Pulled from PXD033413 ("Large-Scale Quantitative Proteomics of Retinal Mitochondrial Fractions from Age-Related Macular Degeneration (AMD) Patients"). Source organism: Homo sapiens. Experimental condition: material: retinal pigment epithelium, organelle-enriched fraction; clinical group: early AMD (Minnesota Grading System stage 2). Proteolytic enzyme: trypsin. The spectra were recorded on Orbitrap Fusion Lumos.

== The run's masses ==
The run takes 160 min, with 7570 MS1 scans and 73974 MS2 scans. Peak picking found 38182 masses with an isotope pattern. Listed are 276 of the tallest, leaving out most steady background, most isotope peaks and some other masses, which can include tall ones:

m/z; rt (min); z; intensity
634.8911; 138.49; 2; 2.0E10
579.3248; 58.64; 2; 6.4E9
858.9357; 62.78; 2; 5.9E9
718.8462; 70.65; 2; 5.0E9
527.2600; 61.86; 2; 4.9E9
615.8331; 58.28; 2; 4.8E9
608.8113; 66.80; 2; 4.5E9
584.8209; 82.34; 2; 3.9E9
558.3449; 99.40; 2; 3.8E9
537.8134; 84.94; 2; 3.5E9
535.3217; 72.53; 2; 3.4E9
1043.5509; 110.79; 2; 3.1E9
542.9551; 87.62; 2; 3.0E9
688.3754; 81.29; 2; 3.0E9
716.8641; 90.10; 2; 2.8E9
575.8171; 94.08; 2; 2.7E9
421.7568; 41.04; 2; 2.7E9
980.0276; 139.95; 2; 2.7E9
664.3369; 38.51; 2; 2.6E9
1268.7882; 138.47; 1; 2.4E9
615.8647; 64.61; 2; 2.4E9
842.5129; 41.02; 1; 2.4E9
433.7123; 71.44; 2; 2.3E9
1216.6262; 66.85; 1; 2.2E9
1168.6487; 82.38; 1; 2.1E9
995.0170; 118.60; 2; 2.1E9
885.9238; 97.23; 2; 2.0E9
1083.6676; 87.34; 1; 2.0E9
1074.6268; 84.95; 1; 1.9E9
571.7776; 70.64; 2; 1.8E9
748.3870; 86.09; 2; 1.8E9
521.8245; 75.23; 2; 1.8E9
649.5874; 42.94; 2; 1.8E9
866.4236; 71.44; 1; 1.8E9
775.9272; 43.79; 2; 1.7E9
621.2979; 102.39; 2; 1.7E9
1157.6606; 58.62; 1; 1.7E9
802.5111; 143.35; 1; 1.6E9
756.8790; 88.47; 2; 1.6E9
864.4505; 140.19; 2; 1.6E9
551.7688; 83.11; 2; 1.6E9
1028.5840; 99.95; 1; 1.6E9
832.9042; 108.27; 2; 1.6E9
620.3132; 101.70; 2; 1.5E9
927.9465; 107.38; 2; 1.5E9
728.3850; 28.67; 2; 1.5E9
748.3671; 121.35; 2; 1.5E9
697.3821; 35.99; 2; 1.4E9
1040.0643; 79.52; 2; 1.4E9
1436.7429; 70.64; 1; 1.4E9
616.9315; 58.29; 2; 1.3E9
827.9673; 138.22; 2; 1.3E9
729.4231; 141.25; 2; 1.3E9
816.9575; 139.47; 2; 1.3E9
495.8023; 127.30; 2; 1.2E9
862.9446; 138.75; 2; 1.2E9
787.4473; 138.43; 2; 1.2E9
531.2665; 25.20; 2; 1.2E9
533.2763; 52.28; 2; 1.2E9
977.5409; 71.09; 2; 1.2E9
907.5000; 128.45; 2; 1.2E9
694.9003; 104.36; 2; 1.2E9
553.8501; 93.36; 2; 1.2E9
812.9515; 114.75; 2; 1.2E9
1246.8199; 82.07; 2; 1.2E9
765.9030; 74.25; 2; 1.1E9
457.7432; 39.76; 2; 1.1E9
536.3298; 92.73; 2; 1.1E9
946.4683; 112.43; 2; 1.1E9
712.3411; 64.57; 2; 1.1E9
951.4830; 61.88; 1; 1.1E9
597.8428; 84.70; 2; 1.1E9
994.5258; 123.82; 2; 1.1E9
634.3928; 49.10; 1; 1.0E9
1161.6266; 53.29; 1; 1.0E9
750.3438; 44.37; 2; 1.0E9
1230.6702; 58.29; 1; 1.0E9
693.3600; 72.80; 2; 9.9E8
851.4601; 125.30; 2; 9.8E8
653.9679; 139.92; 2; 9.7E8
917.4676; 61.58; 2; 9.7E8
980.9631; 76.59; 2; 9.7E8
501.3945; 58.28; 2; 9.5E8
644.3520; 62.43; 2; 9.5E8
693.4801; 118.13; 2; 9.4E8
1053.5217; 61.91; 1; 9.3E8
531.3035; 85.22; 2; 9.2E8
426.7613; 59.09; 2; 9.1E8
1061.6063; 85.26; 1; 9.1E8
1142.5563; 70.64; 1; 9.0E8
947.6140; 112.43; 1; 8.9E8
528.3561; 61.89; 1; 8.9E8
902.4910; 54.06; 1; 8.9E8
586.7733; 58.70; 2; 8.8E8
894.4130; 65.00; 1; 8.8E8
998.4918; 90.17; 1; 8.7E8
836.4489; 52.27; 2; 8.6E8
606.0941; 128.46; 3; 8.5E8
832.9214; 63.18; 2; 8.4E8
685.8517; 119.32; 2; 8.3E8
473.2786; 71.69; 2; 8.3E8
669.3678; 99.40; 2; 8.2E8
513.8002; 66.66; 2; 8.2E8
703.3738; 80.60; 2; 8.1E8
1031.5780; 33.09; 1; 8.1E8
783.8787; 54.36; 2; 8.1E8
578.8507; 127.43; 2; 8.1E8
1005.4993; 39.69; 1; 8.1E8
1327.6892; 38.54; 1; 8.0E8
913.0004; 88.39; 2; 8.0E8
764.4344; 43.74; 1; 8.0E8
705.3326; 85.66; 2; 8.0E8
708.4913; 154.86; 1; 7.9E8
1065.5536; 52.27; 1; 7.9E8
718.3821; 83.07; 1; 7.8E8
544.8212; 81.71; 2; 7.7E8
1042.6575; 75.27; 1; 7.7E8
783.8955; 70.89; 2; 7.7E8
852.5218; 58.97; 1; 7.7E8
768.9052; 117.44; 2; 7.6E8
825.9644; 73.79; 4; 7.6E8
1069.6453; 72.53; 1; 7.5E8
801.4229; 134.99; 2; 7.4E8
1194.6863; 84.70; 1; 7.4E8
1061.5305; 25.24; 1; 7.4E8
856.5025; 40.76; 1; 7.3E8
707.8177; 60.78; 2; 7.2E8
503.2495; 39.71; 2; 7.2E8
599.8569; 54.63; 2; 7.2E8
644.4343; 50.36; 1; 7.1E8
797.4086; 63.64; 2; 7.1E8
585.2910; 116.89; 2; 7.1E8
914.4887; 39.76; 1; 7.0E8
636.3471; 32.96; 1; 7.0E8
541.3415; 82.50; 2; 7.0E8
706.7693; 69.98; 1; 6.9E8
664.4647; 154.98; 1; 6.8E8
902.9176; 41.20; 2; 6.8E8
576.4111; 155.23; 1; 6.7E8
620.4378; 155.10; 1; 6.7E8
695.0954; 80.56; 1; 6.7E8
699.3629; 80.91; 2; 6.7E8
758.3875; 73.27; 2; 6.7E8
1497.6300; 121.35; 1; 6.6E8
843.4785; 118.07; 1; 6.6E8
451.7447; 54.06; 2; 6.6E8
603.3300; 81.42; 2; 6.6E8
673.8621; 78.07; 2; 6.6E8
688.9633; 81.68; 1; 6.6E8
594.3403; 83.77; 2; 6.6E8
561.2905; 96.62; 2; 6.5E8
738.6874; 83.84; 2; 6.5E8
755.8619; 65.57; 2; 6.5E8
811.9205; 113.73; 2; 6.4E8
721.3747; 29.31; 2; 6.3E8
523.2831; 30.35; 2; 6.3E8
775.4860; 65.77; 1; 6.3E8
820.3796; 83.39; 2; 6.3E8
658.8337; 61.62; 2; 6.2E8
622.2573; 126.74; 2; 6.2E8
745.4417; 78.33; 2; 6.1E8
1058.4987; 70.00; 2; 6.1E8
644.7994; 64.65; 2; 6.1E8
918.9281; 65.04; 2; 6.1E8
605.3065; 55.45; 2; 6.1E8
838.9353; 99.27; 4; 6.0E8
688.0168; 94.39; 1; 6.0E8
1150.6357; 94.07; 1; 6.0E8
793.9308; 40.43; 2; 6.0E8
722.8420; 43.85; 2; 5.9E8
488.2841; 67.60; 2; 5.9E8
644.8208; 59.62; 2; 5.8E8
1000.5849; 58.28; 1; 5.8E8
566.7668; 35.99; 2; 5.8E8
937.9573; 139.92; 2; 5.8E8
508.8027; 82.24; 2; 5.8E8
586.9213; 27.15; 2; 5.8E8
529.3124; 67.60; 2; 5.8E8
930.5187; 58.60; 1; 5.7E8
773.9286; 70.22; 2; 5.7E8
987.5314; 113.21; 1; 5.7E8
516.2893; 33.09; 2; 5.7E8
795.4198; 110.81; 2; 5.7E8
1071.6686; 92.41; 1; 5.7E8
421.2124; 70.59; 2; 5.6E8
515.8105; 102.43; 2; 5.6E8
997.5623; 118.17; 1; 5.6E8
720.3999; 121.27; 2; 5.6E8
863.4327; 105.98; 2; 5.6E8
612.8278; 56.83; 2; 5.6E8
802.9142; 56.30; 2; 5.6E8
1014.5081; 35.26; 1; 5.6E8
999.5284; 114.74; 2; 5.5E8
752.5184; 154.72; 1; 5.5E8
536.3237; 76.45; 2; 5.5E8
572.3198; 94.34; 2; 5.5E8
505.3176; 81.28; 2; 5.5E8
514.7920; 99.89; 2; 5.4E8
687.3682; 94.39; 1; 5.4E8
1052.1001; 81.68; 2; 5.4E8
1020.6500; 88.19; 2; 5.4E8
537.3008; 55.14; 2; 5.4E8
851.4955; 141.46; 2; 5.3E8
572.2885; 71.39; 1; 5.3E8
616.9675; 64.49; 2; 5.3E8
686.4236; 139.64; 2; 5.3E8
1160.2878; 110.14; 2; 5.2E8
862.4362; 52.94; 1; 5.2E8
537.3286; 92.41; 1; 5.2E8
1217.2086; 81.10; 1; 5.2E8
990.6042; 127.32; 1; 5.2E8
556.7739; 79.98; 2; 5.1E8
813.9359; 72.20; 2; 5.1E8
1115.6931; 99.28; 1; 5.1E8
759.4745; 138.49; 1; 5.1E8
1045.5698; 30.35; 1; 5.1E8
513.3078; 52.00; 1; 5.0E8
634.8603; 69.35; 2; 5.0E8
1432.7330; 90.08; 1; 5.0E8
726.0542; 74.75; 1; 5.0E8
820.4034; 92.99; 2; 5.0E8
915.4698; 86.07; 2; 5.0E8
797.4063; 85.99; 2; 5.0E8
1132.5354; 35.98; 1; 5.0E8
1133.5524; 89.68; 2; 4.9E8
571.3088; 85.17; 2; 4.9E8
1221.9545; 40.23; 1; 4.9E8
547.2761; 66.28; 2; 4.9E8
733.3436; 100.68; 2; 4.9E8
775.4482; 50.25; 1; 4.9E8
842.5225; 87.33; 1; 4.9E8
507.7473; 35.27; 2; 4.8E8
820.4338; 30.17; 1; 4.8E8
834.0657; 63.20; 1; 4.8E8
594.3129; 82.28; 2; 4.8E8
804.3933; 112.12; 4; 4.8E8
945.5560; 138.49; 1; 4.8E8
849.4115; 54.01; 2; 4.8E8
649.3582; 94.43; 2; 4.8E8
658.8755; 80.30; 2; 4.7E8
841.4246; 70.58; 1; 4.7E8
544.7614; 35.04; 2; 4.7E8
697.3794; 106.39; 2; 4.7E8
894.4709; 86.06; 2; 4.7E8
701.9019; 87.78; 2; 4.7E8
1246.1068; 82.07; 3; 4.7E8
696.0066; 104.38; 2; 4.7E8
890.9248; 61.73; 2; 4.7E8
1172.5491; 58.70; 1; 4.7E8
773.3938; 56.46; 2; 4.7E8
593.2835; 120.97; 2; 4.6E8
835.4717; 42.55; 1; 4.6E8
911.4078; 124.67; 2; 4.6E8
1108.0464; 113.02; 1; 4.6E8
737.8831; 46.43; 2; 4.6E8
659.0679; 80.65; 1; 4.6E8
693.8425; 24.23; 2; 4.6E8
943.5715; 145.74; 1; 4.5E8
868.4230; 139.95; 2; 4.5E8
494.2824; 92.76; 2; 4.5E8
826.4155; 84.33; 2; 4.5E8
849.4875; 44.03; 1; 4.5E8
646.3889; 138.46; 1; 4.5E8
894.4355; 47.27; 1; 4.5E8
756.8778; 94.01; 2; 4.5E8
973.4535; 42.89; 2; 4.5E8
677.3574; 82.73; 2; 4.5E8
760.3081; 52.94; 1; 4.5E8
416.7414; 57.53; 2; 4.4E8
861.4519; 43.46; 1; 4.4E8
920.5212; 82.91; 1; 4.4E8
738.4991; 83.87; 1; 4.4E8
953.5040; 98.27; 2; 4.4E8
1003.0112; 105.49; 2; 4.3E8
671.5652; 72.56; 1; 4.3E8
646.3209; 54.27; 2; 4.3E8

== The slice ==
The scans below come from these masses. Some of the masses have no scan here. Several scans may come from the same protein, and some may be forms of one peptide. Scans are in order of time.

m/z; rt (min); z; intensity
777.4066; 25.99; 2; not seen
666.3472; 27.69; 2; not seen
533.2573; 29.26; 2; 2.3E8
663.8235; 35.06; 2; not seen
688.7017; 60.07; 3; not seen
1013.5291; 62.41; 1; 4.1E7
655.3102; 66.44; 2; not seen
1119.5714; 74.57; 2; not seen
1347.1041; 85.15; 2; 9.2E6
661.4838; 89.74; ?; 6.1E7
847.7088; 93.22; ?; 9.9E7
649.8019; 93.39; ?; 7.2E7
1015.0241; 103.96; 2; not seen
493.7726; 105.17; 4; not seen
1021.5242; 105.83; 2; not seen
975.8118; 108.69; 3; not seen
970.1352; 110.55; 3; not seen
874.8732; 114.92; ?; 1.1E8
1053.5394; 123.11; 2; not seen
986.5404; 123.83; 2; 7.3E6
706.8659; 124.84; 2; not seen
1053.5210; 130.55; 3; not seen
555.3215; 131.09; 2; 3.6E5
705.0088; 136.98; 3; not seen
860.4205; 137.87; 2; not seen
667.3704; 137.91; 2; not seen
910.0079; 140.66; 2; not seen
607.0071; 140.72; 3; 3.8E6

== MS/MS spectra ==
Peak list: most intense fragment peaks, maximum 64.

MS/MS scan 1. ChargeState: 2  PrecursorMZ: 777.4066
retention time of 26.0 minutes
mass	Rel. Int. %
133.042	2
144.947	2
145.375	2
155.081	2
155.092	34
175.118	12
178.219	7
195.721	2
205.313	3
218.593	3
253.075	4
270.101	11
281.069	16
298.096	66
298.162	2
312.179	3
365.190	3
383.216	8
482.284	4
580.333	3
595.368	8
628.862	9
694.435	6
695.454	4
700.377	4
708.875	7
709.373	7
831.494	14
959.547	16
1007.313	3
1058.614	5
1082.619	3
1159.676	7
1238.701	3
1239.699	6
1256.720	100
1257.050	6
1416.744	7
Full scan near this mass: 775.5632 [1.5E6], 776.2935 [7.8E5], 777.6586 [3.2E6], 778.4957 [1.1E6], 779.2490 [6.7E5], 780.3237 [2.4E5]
Proposed sequence: HC[Carbamidomethyl]PTVQHVLVAHR
Estimated confidence: 99%
Fragment ions: 1256.720 -> y11, 298.096 -> b2, 959.547 -> y8, 831.494 -> y7, 175.118 -> y1, 270.101 -> a2, 628.862 -> y11++, 383.216 -> y3, 595.368 -> y5, 709.373 -> y12++ isotope, 708.875 -> y12++, 1416.744 -> y12, 1159.676 -> y10, 694.435 -> y6, 1239.699 -> y11-NH3, 1058.614 -> y9, 482.284 -> y4, 700.377 -> y12-NH3++, 1238.701 -> y11-H2O, 580.333 -> y10++, 365.190 -> internal VQH, 312.179 -> y2, 133.042 -> imm(C(cam))

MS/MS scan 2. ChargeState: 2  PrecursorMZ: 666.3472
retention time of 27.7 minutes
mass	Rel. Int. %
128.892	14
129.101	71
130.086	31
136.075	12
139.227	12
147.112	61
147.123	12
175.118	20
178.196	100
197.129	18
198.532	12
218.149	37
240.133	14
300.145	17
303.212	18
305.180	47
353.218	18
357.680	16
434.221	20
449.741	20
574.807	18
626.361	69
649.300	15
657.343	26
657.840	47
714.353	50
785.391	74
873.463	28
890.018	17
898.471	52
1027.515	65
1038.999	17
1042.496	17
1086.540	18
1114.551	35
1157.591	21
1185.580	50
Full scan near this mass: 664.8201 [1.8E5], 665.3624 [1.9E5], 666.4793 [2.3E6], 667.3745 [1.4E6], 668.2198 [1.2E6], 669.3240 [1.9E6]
Proposed sequence: RLGNSADALESAK
Estimated confidence: 99%
Fragment ions: 785.391 -> b8, 129.101 -> y1-H2O, 1027.515 -> b10, 147.112 -> y1, 898.471 -> b9, 1185.580 -> b12, 714.353 -> b7, 657.840 -> precursor-NH3++, 305.180 -> y3, 218.149 -> y2, 1114.551 -> b11, 130.086 -> y1-NH3, 657.343 -> precursor-H2O++, 1157.591 -> y12-H2O, 449.741 -> b9++, 434.221 -> y4, 357.680 -> b7++

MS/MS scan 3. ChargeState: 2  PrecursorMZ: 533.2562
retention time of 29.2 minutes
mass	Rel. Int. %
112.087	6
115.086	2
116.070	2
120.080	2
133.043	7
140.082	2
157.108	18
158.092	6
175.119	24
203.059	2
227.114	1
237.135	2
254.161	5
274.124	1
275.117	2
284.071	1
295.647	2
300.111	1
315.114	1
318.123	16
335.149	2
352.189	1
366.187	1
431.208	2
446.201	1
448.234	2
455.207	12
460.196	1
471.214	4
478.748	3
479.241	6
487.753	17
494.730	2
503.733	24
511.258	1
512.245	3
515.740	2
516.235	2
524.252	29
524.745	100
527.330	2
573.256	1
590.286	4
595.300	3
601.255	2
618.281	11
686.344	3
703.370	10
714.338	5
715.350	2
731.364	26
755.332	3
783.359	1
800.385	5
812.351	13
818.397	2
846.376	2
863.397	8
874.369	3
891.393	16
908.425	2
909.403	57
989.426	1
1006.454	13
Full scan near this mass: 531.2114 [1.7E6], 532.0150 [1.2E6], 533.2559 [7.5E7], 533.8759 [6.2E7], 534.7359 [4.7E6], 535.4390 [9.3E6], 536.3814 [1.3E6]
Proposed sequence: RPGC[Carbamidomethyl]FLC[Carbamidomethyl]R
Estimated confidence: 99%
Fragment ions: 524.745 -> precursor-NH3++, 909.403 -> y7, 524.252 -> precursor-H2O++, 731.364 -> b6, 175.119 -> y1, 157.108 -> y1-H2O, 891.393 -> b7, 318.123 -> y2-NH3, 812.351 -> y6, 455.207 -> y7++, 618.281 -> b5, 703.370 -> a6, 863.397 -> a7, 133.043 -> imm(C(cam)), 158.092 -> y1-NH3, 112.087 -> imm(R-NH3), 254.161 -> b2, 714.338 -> b6-NH3, 471.214 -> b4, 590.286 -> a5, 755.332 -> y5, 595.300 -> y4, 874.369 -> b7-NH3, 601.255 -> b5-NH3, 120.080 -> imm(F), 431.208 -> y3-NH3, 237.135 -> b2-NH3, 448.234 -> y3, 335.149 -> y2, 366.187 -> b6++, 446.201 -> b7++, 315.114 -> internal PGC[Carbamidomethyl]

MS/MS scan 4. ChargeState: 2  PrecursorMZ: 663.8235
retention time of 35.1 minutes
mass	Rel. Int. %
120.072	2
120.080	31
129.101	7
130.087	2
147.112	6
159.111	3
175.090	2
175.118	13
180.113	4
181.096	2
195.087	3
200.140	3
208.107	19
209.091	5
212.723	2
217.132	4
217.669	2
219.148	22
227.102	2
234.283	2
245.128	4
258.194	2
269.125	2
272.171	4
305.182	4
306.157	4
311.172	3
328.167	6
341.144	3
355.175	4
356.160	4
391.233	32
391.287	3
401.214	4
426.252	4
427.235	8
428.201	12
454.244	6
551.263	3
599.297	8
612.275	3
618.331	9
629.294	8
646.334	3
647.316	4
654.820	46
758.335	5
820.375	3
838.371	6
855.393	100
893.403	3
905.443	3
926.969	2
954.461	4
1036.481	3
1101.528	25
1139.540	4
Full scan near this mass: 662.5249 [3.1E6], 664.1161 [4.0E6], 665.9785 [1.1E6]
Proposed sequence: QPFVPENNPER
Estimated confidence: 99%
Fragment ions: 855.393 -> y7, 654.820 -> precursor-H2O++, 120.080 -> imm(F), 1101.528 -> y9, 208.107 -> b2-H2O, 175.118 -> y1, 428.201 -> y7++, 629.294 -> y5, 454.244 -> b4-H2O, 838.371 -> y7-NH3, 758.335 -> y6, 209.091 -> b2-NH3, 245.128 -> internal PF, 356.160 -> b3-NH3, 954.461 -> y8, 217.132 -> internal PF-CO, 401.214 -> y3, 355.175 -> b3-H2O, 551.263 -> y9++, 612.275 -> y5-NH3, 341.144 -> internal PEN, 227.102 -> internal PE

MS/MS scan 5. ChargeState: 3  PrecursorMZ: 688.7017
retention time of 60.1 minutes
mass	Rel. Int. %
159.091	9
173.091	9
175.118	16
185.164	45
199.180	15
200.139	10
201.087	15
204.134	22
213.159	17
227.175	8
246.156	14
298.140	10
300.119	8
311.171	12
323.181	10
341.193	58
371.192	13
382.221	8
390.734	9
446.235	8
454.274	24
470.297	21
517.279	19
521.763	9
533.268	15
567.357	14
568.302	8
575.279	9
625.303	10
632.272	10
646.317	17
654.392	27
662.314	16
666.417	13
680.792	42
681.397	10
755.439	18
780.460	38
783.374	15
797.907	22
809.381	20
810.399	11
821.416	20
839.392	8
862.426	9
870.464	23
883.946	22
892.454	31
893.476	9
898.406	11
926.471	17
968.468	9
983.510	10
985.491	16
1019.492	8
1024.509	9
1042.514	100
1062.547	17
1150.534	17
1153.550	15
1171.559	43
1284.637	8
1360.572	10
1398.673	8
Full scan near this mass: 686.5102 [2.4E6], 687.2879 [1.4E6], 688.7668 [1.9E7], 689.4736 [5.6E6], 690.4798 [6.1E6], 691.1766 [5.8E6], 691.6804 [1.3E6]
Proposed sequence: VLKEPVNLEGDDTSLIHGK
Estimated confidence: 99%
Fragment ions: 1042.514 -> y10, 341.193 -> y3, 185.164 -> a2, 1171.559 -> y11, 780.460 -> b7, 654.392 -> y6, 454.274 -> y4, 870.464 -> y8, 204.134 -> y2, 797.907 -> y15++, 470.297 -> b4, 755.439 -> y7, 213.159 -> b2, 926.471 -> y17++, 985.491 -> y9, 199.180 -> internal LI-CO, 1153.550 -> y11-H2O, 666.417 -> b6, 311.171 -> internal PVN, 323.181 -> y3-H2O, 1024.509 -> y10-H2O, 862.426 -> y16++, 968.468 -> y9-NH3, 390.734 -> b7++, 521.763 -> y10++, 1398.673 -> y13, 382.221 -> b7-NH3++, 227.175 -> internal LI, 1284.637 -> y12

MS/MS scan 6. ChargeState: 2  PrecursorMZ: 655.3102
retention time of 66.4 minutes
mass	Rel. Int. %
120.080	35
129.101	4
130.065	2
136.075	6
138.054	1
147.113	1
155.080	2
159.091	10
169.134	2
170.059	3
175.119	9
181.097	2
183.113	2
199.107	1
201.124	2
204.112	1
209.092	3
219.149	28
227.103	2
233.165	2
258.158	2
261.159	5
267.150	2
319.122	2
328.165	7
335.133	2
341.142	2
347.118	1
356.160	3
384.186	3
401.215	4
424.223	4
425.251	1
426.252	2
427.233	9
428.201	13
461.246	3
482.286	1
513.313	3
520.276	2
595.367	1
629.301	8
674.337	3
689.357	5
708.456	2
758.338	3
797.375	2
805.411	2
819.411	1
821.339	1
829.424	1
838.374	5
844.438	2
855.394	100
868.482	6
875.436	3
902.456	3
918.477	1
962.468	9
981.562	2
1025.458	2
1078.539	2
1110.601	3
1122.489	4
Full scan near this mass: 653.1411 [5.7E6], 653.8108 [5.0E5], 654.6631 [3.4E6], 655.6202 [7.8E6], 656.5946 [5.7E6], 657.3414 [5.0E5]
Compared with scan 4, the neutral mass is about 17.03 Da lighter. Shared peaks include that scan's y1, y3, y5, y6, y7 and y7++.
Proposed sequence: [Gln->pyro-Glu]-QPFVPENNPER
Estimated confidence: 99%
Fragment ions: 855.394 -> y7, 120.080 -> imm(F), 428.201 -> y7++, 175.119 -> y1, 629.301 -> y5, 328.165 -> a3, 838.374 -> y7-NH3, 401.215 -> y3, 758.338 -> y6, 356.160 -> b3, 209.092 -> b2, 384.186 -> y3-NH3, 341.142 -> internal PEN, 181.097 -> a2, 227.103 -> internal PE, 199.107 -> internal PE-CO

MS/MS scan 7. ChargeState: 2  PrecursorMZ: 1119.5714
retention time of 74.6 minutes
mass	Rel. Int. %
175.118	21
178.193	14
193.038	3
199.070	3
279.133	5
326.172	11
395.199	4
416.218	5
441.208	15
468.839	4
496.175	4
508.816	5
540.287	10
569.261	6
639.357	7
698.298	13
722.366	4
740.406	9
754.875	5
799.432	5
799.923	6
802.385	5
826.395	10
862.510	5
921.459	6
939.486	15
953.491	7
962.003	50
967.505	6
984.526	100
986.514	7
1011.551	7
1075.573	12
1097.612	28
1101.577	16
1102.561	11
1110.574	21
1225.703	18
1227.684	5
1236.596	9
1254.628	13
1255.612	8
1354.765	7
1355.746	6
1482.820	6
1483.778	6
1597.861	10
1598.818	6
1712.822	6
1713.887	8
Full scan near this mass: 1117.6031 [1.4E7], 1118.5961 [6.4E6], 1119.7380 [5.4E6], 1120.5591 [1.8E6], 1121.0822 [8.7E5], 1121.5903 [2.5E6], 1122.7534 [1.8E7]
Proposed sequence: ESVPLDDQEKLPFTVVHER
Estimated confidence: 99%
Fragment ions: 984.526 -> y8, 962.003 -> y16++, 1097.612 -> y9, 175.118 -> y1, 1110.574 -> precursor-H2O++, 1225.703 -> y10, 698.298 -> internal PLDDQE, 1254.628 -> b11, 326.172 -> internal PLD, 1597.861 -> y13, 540.287 -> y4, 1236.596 -> b11-H2O, 740.406 -> y6, 1354.765 -> y11, 639.357 -> y5, 953.491 -> y16-NH3++, 1011.551 -> y17++, 569.261 -> internal PLDDQ, 1482.820 -> y12, 967.505 -> y8-NH3, 799.432 -> y13++, 395.199 -> b4-H2O, 199.070 -> b2-H2O

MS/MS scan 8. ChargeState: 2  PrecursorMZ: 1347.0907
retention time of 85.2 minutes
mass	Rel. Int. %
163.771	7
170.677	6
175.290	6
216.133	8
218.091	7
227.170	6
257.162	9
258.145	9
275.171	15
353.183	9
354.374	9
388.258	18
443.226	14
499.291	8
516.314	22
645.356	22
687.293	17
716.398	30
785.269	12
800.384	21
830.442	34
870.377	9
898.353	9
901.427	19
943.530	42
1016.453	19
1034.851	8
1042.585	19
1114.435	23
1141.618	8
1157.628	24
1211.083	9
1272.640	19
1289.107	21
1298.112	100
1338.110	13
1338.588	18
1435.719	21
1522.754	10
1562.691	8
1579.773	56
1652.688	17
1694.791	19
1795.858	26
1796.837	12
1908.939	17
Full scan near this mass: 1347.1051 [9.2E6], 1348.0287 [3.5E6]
Proposed sequence: SSKS[Phospho]AEDLTDGSYDDVLNAEQLQK
Estimated confidence: 80%
Other contenders: SS[Phospho]KSAEDLTDGSYDDVLNAEQLQK 10%
Fragment ions for the first candidate: 1298.112 -> precursor-H3PO4++, 1579.773 -> y14, 943.530 -> y8, 830.442 -> y7, 716.398 -> y6, 1795.858 -> y16, 1157.628 -> y10, 1114.435 -> b10, 516.314 -> y4, 645.356 -> y5, 800.384 -> b8-H3PO4, 1435.719 -> y12, 1042.585 -> y9, 1016.453 -> b10-H3PO4, 1272.640 -> y11, 901.427 -> b9-H3PO4, 1694.791 -> y15, 1338.588 -> precursor-NH3++, 388.258 -> y3, 1908.939 -> y17, 687.293 -> b7-H3PO4, 1652.688 -> b16-H3PO4, 275.171 -> y2, 443.226 -> b5-H3PO4, 1338.110 -> precursor-H2O++, 785.269 -> b7, 1522.754 -> y13, 257.162 -> y2-H2O, 258.145 -> y2-NH3, 898.353 -> b8, 1211.083 -> y22-H3PO4++, 499.291 -> y4-NH3

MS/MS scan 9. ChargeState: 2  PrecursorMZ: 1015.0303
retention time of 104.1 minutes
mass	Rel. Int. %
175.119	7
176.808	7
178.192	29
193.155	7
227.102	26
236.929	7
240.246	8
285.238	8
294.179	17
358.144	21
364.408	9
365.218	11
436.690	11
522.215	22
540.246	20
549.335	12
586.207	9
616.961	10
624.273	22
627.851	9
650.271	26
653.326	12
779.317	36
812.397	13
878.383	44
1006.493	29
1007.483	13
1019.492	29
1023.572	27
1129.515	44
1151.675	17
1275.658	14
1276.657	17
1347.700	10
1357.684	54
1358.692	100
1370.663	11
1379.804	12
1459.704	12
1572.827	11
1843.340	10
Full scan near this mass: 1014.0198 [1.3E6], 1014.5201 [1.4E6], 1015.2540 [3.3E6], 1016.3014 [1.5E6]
Proposed sequence: C[Carbamidomethyl]LQ[Ammonia-loss]HQEVKPYTLALAFK
Estimated confidence: 65%
Other contenders: C[Carbamidomethyl]LQHQ[Ammonia-loss]EVKPYTLALAFK 5%
Fragment ions for the first candidate: 878.383 -> b7, 779.317 -> b6, 1006.493 -> b8, 1023.572 -> y9, 650.271 -> b5, 522.215 -> b4, 1151.675 -> y10, 294.179 -> y2, 1379.804 -> y12, 549.335 -> y5, 365.218 -> y3

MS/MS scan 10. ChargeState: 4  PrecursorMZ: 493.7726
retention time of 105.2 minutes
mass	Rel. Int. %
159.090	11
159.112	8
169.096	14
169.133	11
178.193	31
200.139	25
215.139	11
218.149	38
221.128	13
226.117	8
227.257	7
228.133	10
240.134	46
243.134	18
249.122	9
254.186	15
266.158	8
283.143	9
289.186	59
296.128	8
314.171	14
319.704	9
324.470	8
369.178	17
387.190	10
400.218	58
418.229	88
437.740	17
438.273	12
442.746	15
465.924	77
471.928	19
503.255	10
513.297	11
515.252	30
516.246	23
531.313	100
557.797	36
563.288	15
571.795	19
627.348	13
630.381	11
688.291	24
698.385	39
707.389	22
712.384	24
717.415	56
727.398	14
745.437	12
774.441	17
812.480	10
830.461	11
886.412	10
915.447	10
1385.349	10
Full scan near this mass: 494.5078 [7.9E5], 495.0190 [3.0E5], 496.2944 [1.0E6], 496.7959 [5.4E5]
Proposed sequence: [Glu->pyro-Glu]-EKEFGDKVNLLSVLEAAK
Estimated confidence: 50%
Fragment ions: 531.313 -> y5, 418.229 -> y4, 289.186 -> y3, 400.218 -> y4-H2O, 717.415 -> y7, 240.134 -> b2, 218.149 -> y2, 515.252 -> b9++, 200.139 -> y2-H2O, 688.291 -> b6, 712.384 -> b13-H2O++, 516.246 -> b4, 571.795 -> b10++, 243.134 -> internal LE, 369.178 -> b3, 314.171 -> internal LEA, 513.297 -> y5-H2O, 215.139 -> internal LE-CO, 630.381 -> y6, 915.447 -> b8, 812.480 -> y8-H2O, 228.133 -> internal NL, 266.158 -> y5++

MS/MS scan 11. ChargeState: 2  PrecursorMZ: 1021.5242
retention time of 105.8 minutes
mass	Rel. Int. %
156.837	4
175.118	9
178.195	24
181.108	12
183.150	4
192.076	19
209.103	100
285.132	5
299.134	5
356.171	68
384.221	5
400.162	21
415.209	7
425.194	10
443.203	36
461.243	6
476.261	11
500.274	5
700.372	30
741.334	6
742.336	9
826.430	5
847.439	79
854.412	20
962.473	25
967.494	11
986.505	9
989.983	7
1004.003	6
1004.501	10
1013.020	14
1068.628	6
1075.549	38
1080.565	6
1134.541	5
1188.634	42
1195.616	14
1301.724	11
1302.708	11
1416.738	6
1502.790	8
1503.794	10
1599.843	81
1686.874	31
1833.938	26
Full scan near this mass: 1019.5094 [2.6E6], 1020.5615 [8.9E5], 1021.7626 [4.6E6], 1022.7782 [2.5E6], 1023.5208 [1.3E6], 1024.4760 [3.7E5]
Proposed sequence: AHFSPSNIILDFPAAGSAAR
Estimated confidence: 99%
Fragment ions: 209.103 -> b2, 1599.843 -> y16, 847.439 -> y9, 356.171 -> b3, 1188.634 -> y12, 1075.549 -> y11, 443.203 -> b4, 1686.874 -> y17, 700.372 -> y8, 1833.938 -> y18, 962.473 -> y10, 854.412 -> b8, 1195.616 -> b11, 1013.020 -> precursor-NH3++, 181.108 -> a2, 967.494 -> b9, 1301.724 -> y13, 425.194 -> b4-H2O, 1503.794 -> y15 isotope, 175.118 -> y1, 1502.790 -> y15, 415.209 -> a4, 741.334 -> b7, 461.243 -> y5, 299.134 -> internal PSN, 285.132 -> internal HF

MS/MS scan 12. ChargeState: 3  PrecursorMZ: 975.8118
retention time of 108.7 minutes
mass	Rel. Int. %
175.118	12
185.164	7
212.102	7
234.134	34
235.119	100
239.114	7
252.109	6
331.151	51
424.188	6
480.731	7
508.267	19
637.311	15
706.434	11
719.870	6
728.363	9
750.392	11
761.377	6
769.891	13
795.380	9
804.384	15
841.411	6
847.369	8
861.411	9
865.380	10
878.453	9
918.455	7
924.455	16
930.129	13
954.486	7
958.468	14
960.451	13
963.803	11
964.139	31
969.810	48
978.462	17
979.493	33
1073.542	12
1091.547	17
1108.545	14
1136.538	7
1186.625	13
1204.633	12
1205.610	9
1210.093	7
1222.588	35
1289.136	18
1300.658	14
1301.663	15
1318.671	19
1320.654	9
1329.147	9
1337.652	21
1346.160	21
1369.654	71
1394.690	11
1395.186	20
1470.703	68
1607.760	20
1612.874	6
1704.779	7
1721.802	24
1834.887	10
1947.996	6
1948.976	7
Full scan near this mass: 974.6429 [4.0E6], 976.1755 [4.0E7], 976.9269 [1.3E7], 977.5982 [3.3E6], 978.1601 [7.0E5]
Proposed sequence: HPNGTQETILLNHTFNETQIEWFR
Estimated confidence: 99%
Fragment ions: 235.119 -> b2, 1369.654 -> y10, 1470.703 -> y11, 331.151 -> b3-H2O, 969.810 -> precursor-H2O+++, 1222.588 -> y9, 979.493 -> y7, 1721.802 -> y13, 1346.160 -> y22++, 1337.652 -> y22-NH3++, 1395.186 -> y23++ isotope, 1607.760 -> y12, 1318.671 -> b12, 508.267 -> y3, 1289.136 -> y21++, 1091.547 -> b10, 978.462 -> b9, 1301.663 -> b12-NH3, 637.311 -> y4, 804.384 -> y12++, 1108.545 -> y8, 1300.658 -> b12-H2O, 769.891 -> b14-H2O++, 960.451 -> b9-H2O, 930.129 -> y23+++, 1186.625 -> b11-H2O, 1073.542 -> b10-H2O, 175.118 -> y1, 1204.633 -> b11, 750.392 -> y5, 1394.690 -> y23++, 1834.887 -> y14, 865.380 -> b8, 728.363 -> b13++, 795.380 -> y12-H2O++, 878.453 -> y6, 861.411 -> y13++, 847.369 -> b8-H2O, 480.731 -> b9-H2O++, 212.102 -> internal PN, 1210.093 -> y19++, 1704.779 -> y13-NH3, 239.114 -> internal HT, 424.188 -> b8-H2O++, 252.109 -> internal NH

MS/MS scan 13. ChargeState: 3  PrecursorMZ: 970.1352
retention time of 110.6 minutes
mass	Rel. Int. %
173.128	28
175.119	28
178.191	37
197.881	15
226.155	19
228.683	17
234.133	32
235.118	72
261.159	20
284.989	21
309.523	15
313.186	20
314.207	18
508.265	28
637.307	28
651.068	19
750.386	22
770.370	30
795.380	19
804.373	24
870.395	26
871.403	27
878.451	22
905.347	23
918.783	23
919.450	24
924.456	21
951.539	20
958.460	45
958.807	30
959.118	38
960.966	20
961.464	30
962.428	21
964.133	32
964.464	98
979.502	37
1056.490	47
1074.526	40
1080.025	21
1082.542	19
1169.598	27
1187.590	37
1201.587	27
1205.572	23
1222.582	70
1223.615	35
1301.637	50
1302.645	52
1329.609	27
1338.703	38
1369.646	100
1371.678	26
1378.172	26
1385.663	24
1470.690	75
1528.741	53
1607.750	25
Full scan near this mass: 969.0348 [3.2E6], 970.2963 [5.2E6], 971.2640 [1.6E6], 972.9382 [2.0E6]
Against scan 12, this peptide measures about 17.03 Da lighter. Shared peaks include scan 12's y5, y6, y7, y9, y10, y11, y12 and y12++. Moved by the same mass, divided by the ion's charge: scan 12's b10 to 1074.526, b11 to 1187.590, b12 to 1301.637, y19++ to 1201.587.
Proposed sequence: HPNGTQ[Ammonia-loss]ETILLNHTFNETQIEWFR
Estimated confidence: 50%
Other contenders: HPN[Ammonia-loss]GTQETILLNHTFNETQIEWFR 15%
Fragment ions for the first candidate: 1369.646 -> y10, 964.464 -> precursor-NH3+++, 1470.690 -> y11, 235.118 -> b2, 1222.582 -> y9, 1302.645 -> b12 isotope, 1301.637 -> b12, 1074.526 -> b10, 1187.590 -> b11, 979.502 -> y7, 964.133 -> precursor-H2O+++, 770.370 -> b14++, 508.265 -> y3, 175.119 -> y1, 637.307 -> y4, 1169.598 -> b11-H2O, 1201.587 -> y19++, 1607.750 -> y12, 804.373 -> y12++, 1205.572 -> y9-NH3, 750.386 -> y5, 878.451 -> y6, 1080.025 -> b19++, 795.380 -> y12-H2O++

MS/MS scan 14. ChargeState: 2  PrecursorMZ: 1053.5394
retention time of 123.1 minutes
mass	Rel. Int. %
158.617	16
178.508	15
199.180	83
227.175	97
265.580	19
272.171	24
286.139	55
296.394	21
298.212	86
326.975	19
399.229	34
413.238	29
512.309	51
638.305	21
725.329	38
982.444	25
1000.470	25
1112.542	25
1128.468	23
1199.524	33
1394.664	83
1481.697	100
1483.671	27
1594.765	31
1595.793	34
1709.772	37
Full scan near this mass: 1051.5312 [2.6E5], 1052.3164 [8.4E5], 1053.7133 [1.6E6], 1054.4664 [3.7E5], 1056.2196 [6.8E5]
Proposed sequence: LIAVDISPVESTGVSHFATY
Estimated confidence: 90%
Fragment ions: 1481.697 -> y14, 227.175 -> b2, 298.212 -> b3, 1394.664 -> y13, 199.180 -> a2, 286.139 -> internal AVD, 512.309 -> b5, 725.329 -> y6, 1709.772 -> y16, 1594.765 -> y15, 982.444 -> y9, 638.305 -> y5

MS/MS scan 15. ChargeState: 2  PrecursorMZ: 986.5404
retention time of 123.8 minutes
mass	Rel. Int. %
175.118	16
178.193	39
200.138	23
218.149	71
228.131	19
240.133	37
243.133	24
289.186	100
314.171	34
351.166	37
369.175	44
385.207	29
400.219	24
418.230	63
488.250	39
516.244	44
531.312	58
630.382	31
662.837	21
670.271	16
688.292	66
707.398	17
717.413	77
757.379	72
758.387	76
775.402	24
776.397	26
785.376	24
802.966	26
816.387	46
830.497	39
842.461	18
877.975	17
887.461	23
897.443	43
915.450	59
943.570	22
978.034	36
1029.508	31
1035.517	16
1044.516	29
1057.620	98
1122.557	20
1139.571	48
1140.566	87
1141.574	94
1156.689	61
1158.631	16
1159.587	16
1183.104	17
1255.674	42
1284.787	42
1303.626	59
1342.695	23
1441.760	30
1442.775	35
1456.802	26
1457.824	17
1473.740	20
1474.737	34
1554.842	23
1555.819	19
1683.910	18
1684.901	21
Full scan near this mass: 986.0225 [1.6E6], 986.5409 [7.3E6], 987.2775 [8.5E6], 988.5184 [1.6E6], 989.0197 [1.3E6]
Proposed sequence: [Glu->pyro-Glu]-EKEFGDKVNLLSVLEAAK
Estimated confidence: 70%
Fragment ions: 289.186 -> y3, 1057.620 -> y10, 717.413 -> y7, 218.149 -> y2, 688.292 -> b6, 418.230 -> y4, 1156.689 -> y11, 915.450 -> b8, 531.312 -> y5, 816.387 -> b7, 369.175 -> b3, 516.244 -> b4, 897.443 -> b8-H2O, 1255.674 -> b11, 1284.787 -> y12, 488.250 -> a4, 830.497 -> y8, 240.133 -> b2, 351.166 -> b3-H2O, 978.034 -> precursor-NH3++, 1442.775 -> b13 isotope, 314.171 -> internal LEA, 630.382 -> y6, 1029.508 -> b9, 1441.760 -> b13, 385.207 -> internal LEAA, 400.219 -> y4-H2O, 243.133 -> internal LE, 887.461 -> a8, 1554.842 -> b14, 1342.695 -> b12, 200.138 -> y2-H2O, 943.570 -> y9, 1684.901 -> b15 isotope, 1683.910 -> b15, 877.975 -> b16++

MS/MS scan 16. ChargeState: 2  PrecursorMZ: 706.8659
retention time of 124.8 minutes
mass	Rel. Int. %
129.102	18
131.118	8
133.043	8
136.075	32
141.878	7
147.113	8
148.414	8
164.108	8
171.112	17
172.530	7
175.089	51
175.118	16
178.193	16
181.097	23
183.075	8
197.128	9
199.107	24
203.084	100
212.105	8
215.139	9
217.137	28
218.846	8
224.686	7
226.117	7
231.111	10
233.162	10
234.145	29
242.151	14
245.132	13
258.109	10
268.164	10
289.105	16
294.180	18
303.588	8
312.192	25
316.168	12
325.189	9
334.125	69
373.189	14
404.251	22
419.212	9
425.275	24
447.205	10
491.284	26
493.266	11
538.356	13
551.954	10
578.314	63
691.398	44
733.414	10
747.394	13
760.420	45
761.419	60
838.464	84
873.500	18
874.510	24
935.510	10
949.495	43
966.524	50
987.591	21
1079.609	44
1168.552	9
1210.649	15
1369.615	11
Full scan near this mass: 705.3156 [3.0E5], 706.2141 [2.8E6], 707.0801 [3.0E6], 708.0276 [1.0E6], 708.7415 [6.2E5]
Proposed sequence: MAMLQFISSGLSK
Estimated confidence: 99%
Fragment ions: 203.084 -> b2, 838.464 -> y8, 334.125 -> b3, 578.314 -> y6, 175.089 -> a2, 966.524 -> y9, 691.398 -> y7, 1079.609 -> y10, 949.495 -> y9-NH3, 234.145 -> y2, 217.137 -> internal ML-CO, 491.284 -> y5, 404.251 -> y4, 129.102 -> y1-H2O, 171.112 -> internal GL, 1210.649 -> y11, 373.189 -> internal MLQ, 242.151 -> internal LQ, 245.132 -> internal ML, 316.168 -> internal AML, 447.205 -> b4, 419.212 -> a4, 147.113 -> y1

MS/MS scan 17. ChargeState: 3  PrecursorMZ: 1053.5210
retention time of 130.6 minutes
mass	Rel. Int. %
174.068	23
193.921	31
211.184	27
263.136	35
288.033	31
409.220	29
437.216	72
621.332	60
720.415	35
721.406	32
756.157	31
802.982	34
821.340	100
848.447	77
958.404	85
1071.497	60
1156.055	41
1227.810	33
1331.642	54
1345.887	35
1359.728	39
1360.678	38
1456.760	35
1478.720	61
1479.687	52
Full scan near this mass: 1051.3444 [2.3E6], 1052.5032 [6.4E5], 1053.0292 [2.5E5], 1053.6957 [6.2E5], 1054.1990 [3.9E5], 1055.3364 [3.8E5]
Proposed sequence: IEGHLAVQPTFTEGSLFFLLHGEEC[Carbamidomethyl]AQK
Estimated confidence: 90%
Fragment ions: 821.340 -> y7, 958.404 -> y8, 848.447 -> b8, 437.216 -> b4, 1478.720 -> y12, 1071.497 -> y9, 621.332 -> b6, 1331.642 -> y11, 1156.055 -> y20++, 720.415 -> b7, 409.220 -> a4

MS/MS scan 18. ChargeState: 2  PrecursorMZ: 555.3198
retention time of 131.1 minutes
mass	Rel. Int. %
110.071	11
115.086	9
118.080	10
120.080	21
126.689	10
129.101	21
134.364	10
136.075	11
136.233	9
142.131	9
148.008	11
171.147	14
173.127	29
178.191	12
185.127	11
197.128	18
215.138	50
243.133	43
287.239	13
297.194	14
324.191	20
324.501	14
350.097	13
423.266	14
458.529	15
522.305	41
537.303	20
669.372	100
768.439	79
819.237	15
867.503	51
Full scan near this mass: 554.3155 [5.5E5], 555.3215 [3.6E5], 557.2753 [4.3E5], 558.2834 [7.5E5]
Proposed sequence: ELVVFFSLR
Estimated confidence: 99%
Fragment ions: 669.372 -> y5, 768.439 -> y6, 867.503 -> y7, 215.138 -> a2, 243.133 -> b2, 522.305 -> y4, 120.080 -> imm(F), 324.191 -> b3-H2O

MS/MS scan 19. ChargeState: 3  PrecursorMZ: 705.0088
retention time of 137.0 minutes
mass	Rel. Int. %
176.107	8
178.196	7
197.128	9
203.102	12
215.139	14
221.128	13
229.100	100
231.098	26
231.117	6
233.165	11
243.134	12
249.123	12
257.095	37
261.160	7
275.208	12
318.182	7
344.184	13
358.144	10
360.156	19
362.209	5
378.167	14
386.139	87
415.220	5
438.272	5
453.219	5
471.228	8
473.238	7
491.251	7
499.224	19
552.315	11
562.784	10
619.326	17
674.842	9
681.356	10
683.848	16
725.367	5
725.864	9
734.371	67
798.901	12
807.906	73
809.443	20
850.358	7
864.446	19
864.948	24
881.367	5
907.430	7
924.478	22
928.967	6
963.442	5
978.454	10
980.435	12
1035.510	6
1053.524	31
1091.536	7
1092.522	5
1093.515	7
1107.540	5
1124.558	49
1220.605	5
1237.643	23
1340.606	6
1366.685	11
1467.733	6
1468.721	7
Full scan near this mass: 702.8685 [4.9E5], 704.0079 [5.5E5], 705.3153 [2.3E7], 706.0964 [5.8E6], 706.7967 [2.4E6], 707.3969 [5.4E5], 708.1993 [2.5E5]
Proposed sequence: C[Pyro-carbamidomethyl]LELFTELAEDKENYKK
Estimated confidence: 75%
Fragment ions: 229.100 -> a2, 386.139 -> b3, 807.906 -> y13++, 734.371 -> y12++, 1124.558 -> y9, 257.095 -> b2, 1053.524 -> y8, 231.098 -> internal TE, 864.948 -> y14++ isotope, 1237.643 -> y10, 924.478 -> y7, 864.446 -> y14++, 499.224 -> b4, 360.156 -> internal FTE-H2O, 619.326 -> y10++, 683.848 -> y11++, 215.139 -> internal LE-CO, 378.167 -> internal FTE, 344.184 -> internal TEL, 221.128 -> internal FT-CO, 798.901 -> y13-H2O++, 275.208 -> y2, 203.102 -> internal TE-CO, 249.123 -> internal FT, 243.134 -> internal LE, 1366.685 -> y11, 552.315 -> y4, 233.165 -> internal LF-CO, 562.784 -> y9++, 681.356 -> y5, 358.144 -> a3, 725.864 -> y12-NH3++, 674.842 -> y11-H2O++, 471.228 -> a4, 491.251 -> internal ELFT, 261.160 -> internal LF, 928.967 -> y15++, 1467.733 -> y12, 1035.510 -> y8-H2O, 438.272 -> y3, 415.220 -> internal TELA, 362.209 -> internal LFT, 725.367 -> y12-H2O++, 1220.605 -> y10-NH3, 1107.540 -> y9-NH3

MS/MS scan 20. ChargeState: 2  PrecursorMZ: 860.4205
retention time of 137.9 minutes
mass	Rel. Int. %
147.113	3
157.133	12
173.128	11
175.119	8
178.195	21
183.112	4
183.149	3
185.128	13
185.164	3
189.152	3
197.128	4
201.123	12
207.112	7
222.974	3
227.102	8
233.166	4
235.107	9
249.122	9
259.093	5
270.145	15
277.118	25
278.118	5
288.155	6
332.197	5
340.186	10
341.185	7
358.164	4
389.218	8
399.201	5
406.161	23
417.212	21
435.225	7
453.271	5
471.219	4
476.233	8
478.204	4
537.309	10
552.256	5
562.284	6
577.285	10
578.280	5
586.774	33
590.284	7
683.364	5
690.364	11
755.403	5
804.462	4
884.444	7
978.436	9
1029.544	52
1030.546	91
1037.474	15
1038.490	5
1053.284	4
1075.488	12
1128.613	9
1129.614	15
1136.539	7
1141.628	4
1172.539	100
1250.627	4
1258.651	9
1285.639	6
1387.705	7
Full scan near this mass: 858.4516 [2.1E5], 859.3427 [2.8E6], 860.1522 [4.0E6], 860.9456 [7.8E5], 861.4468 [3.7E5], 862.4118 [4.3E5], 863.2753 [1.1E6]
Proposed sequence: SISFIPPD[Dehydrated]GEFELMR
Estimated confidence: 65%
Other contenders: SISFIPPDGEFE[Dehydrated]LMR 10%; SISFIPPDGE[Dehydrated]FELMR 10%
Fragment ions for the first candidate: 586.774 -> y10++, 406.161 -> internal EFE, 417.212 -> b4-H2O, 270.145 -> b3-H2O, 1075.488 -> y9, 201.123 -> b2, 173.128 -> a2, 978.436 -> y8, 175.119 -> y1, 435.225 -> b4, 288.155 -> b3, 183.112 -> b2-H2O

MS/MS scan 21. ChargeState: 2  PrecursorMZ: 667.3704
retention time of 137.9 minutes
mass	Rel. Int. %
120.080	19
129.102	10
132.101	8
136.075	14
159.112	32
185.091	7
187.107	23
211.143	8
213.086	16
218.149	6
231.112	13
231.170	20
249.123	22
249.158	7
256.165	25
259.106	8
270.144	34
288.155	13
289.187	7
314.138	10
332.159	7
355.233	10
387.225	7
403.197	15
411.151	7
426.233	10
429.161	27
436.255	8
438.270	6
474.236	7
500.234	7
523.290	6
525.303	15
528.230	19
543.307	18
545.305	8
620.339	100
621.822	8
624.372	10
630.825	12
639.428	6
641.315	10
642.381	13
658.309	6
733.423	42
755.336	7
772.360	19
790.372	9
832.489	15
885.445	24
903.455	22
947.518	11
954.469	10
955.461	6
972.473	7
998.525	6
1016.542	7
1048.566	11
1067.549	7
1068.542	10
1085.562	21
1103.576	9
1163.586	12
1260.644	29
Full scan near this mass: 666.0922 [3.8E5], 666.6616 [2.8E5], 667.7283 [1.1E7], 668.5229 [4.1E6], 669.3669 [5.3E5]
Proposed sequence: EFGDKVNLLSVL
Estimated confidence: 90%
Fragment ions: 885.445 -> b8-H2O, 249.123 -> a2, 903.455 -> b8, 1085.562 -> b10-H2O, 231.170 -> y2, 772.360 -> b7-H2O, 120.080 -> imm(F), 790.372 -> b7, 1103.576 -> b10, 132.101 -> y1, 259.106 -> b2-H2O, 1016.542 -> b9, 998.525 -> b9-H2O

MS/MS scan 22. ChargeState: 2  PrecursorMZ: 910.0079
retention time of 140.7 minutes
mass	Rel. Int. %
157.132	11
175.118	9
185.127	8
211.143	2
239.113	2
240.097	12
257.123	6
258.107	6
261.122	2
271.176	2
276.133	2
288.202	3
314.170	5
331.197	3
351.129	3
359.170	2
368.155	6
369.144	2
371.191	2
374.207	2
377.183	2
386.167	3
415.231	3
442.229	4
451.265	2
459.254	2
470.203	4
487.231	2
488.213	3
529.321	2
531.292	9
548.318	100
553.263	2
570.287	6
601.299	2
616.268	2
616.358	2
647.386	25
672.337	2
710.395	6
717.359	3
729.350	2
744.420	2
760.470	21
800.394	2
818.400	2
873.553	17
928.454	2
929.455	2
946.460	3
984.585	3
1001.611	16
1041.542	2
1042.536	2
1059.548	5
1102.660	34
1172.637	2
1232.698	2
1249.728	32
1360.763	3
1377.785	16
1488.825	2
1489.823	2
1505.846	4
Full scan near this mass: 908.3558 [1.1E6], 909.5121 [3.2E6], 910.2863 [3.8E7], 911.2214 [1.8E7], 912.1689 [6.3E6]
Proposed sequence: ALEQQFTQLLVPYLR
Estimated confidence: 99%
Fragment ions: 548.318 -> y4, 1102.660 -> y9, 1249.728 -> y10, 647.386 -> y5, 760.470 -> y6, 873.553 -> y7, 1377.785 -> y11, 1001.611 -> y8, 240.097 -> internal EQ-H2O, 157.132 -> a2, 175.118 -> y1, 531.292 -> y4-NH3, 185.127 -> b2, 368.155 -> internal EQQ-H2O, 257.123 -> internal QQ, 570.287 -> b5, 258.107 -> internal EQ, 1059.548 -> b9, 314.170 -> b3, 442.229 -> b4, 1505.846 -> y12, 1360.763 -> y11-NH3, 386.167 -> internal EQQ, 288.202 -> y2, 717.359 -> b6, 984.585 -> y8-NH3, 946.460 -> b8, 800.394 -> b7-H2O, 1232.698 -> y10-NH3, 1042.536 -> b9-H2O isotope, 261.122 -> internal PY, 1041.542 -> b9-H2O, 359.170 -> internal QFT-H2O, 744.420 -> y12-H2O++, 1489.823 -> y12-NH3 isotope, 1488.825 -> y12-NH3, 371.191 -> internal LEQ, 929.455 -> b8-H2O isotope, 818.400 -> b7, 271.176 -> y2-NH3, 451.265 -> y3, 928.454 -> b8-H2O, 377.183 -> internal QFT, 276.133 -> internal QF, 553.263 -> b5-NH3, 616.358 -> y10-H2O++, 1172.637 -> b10, 374.207 -> internal PYL

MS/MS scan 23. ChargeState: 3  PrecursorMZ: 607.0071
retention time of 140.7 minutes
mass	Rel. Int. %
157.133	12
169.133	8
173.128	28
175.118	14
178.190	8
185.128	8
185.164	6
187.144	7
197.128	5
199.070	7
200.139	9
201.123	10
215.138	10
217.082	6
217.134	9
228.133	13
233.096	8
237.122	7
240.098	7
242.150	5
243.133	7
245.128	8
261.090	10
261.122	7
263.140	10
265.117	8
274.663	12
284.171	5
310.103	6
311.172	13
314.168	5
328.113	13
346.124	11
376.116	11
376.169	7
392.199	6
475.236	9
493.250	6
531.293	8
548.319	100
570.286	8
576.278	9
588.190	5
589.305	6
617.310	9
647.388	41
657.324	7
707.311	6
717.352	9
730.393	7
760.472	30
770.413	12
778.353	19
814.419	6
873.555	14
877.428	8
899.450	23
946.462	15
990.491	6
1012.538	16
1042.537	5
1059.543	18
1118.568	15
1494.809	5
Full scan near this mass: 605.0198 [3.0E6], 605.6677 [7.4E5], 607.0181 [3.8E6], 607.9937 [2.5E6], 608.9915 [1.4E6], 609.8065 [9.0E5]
Same neutral mass as scan 22, in a different charge state and at about the same time. Recurring here: that scan's b6, b8, b9, y1, y4, y5, y6 and y7.
Proposed sequence: ALEQQFTQLLVPYLR
Estimated confidence: 99%
Fragment ions: 548.319 -> y4, 647.388 -> y5, 760.472 -> y6, 1059.543 -> b9, 946.462 -> b8, 175.118 -> y1, 873.555 -> y7, 274.663 -> y4++, 157.133 -> a2, 717.352 -> b6, 531.293 -> y4-NH3, 570.286 -> b5, 185.128 -> b2, 169.133 -> internal VP-CO, 243.133 -> internal LE, 261.122 -> internal PY, 197.128 -> internal VP, 242.150 -> internal QL, 314.168 -> b3
Another precursor seems to contribute: LTPFMLGALVAMYEHK [z=3] - 215.138 -> b2, 284.171 -> y2, 576.278 -> y4, 778.353 -> y6, 877.428 -> y7, 1118.568 -> y10

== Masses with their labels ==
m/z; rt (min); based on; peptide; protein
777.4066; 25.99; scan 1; HC[Carbamidomethyl]PTVQHVLVAHR; ACSS1
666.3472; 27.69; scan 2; RLGNSADALESAK; PEX11B
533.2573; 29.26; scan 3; RPGC[Carbamidomethyl]FLC[Carbamidomethyl]R; PRXL2A
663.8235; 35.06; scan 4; QPFVPENNPER; SURF1
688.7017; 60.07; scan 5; VLKEPVNLEGDDTSLIHGK; SLC6A15
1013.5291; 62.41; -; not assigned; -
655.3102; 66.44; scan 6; [Gln->pyro-Glu]-QPFVPENNPER; SURF1
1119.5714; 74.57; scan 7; ESVPLDDQEKLPFTVVHER; PIGS
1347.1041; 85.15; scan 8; SSKS[Phospho]AEDLTDGSYDDVLNAEQLQK (site uncertain); a variant or close relative of ARMC10
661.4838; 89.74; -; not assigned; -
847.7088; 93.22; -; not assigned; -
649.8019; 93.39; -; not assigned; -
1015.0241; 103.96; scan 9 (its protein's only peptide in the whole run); C[Carbamidomethyl]LQ[Ammonia-loss]HQEVKPYTLALAFK (uncertain); MTHFS, if the peptide is right (rests on one peptide)
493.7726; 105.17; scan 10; [Glu->pyro-Glu]-EKEFGDKVNLLSVLEAAK (uncertain); PRXL2A, if the peptide is right
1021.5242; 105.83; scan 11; AHFSPSNIILDFPAAGSAAR; QSOX1
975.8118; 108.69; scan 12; HPNGTQETILLNHTFNETQIEWFR; ACO2
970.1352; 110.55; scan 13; HPNGTQ[Ammonia-loss]ETILLNHTFNETQIEWFR (uncertain); ACO2, if the peptide is right
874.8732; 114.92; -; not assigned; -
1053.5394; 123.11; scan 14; LIAVDISPVESTGVSHFATY; ABHD11
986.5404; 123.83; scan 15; [Glu->pyro-Glu]-EKEFGDKVNLLSVLEAAK (uncertain); PRXL2A, if the peptide is right
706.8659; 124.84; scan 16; MAMLQFISSGLSK; ACO2
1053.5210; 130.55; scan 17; IEGHLAVQPTFTEGSLFFLLHGEEC[Carbamidomethyl]AQK; ARMC10
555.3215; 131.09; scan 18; ELVVFFSLR; IMPG1
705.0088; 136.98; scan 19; C[Pyro-carbamidomethyl]LELFTELAEDKENYKK (uncertain); HSP90AA1, if the peptide is right
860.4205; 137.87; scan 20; SISFIPPD[Dehydrated]GEFELMR (site uncertain); AP2M1
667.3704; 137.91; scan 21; EFGDKVNLLSVL; PRXL2A
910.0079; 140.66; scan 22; ALEQQFTQLLVPYLR; IMPG1
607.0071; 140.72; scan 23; ALEQQFTQLLVPYLR; IMPG1

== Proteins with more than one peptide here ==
- Scans 3 and 21: 2 peptides of Peroxiredoxin-like 2A (PRXL2A, Q9BRX8). These scans cover residues 82-89 and 202-213 of its 229 residues. Scans 10 and 15 may belong here too.
- Scans 8 and 17: 2 peptides of Armadillo repeat-containing protein 10 (ARMC10, Q8N2F6) or of its close relatives.
- Scans 12 and 16: 2 peptides of Aconitate hydratase, mitochondrial (ACO2, Q99798). These scans cover residues 105-117 and 744-767 of its 780 residues. Scan 13 may belong here too.
- Scans 18, 22 and 23: 2 peptides of Interphotoreceptor matrix proteoglycan 1 (IMPG1, Q17R60). These scans cover residues 572-580 and 600-614 of its 797 residues.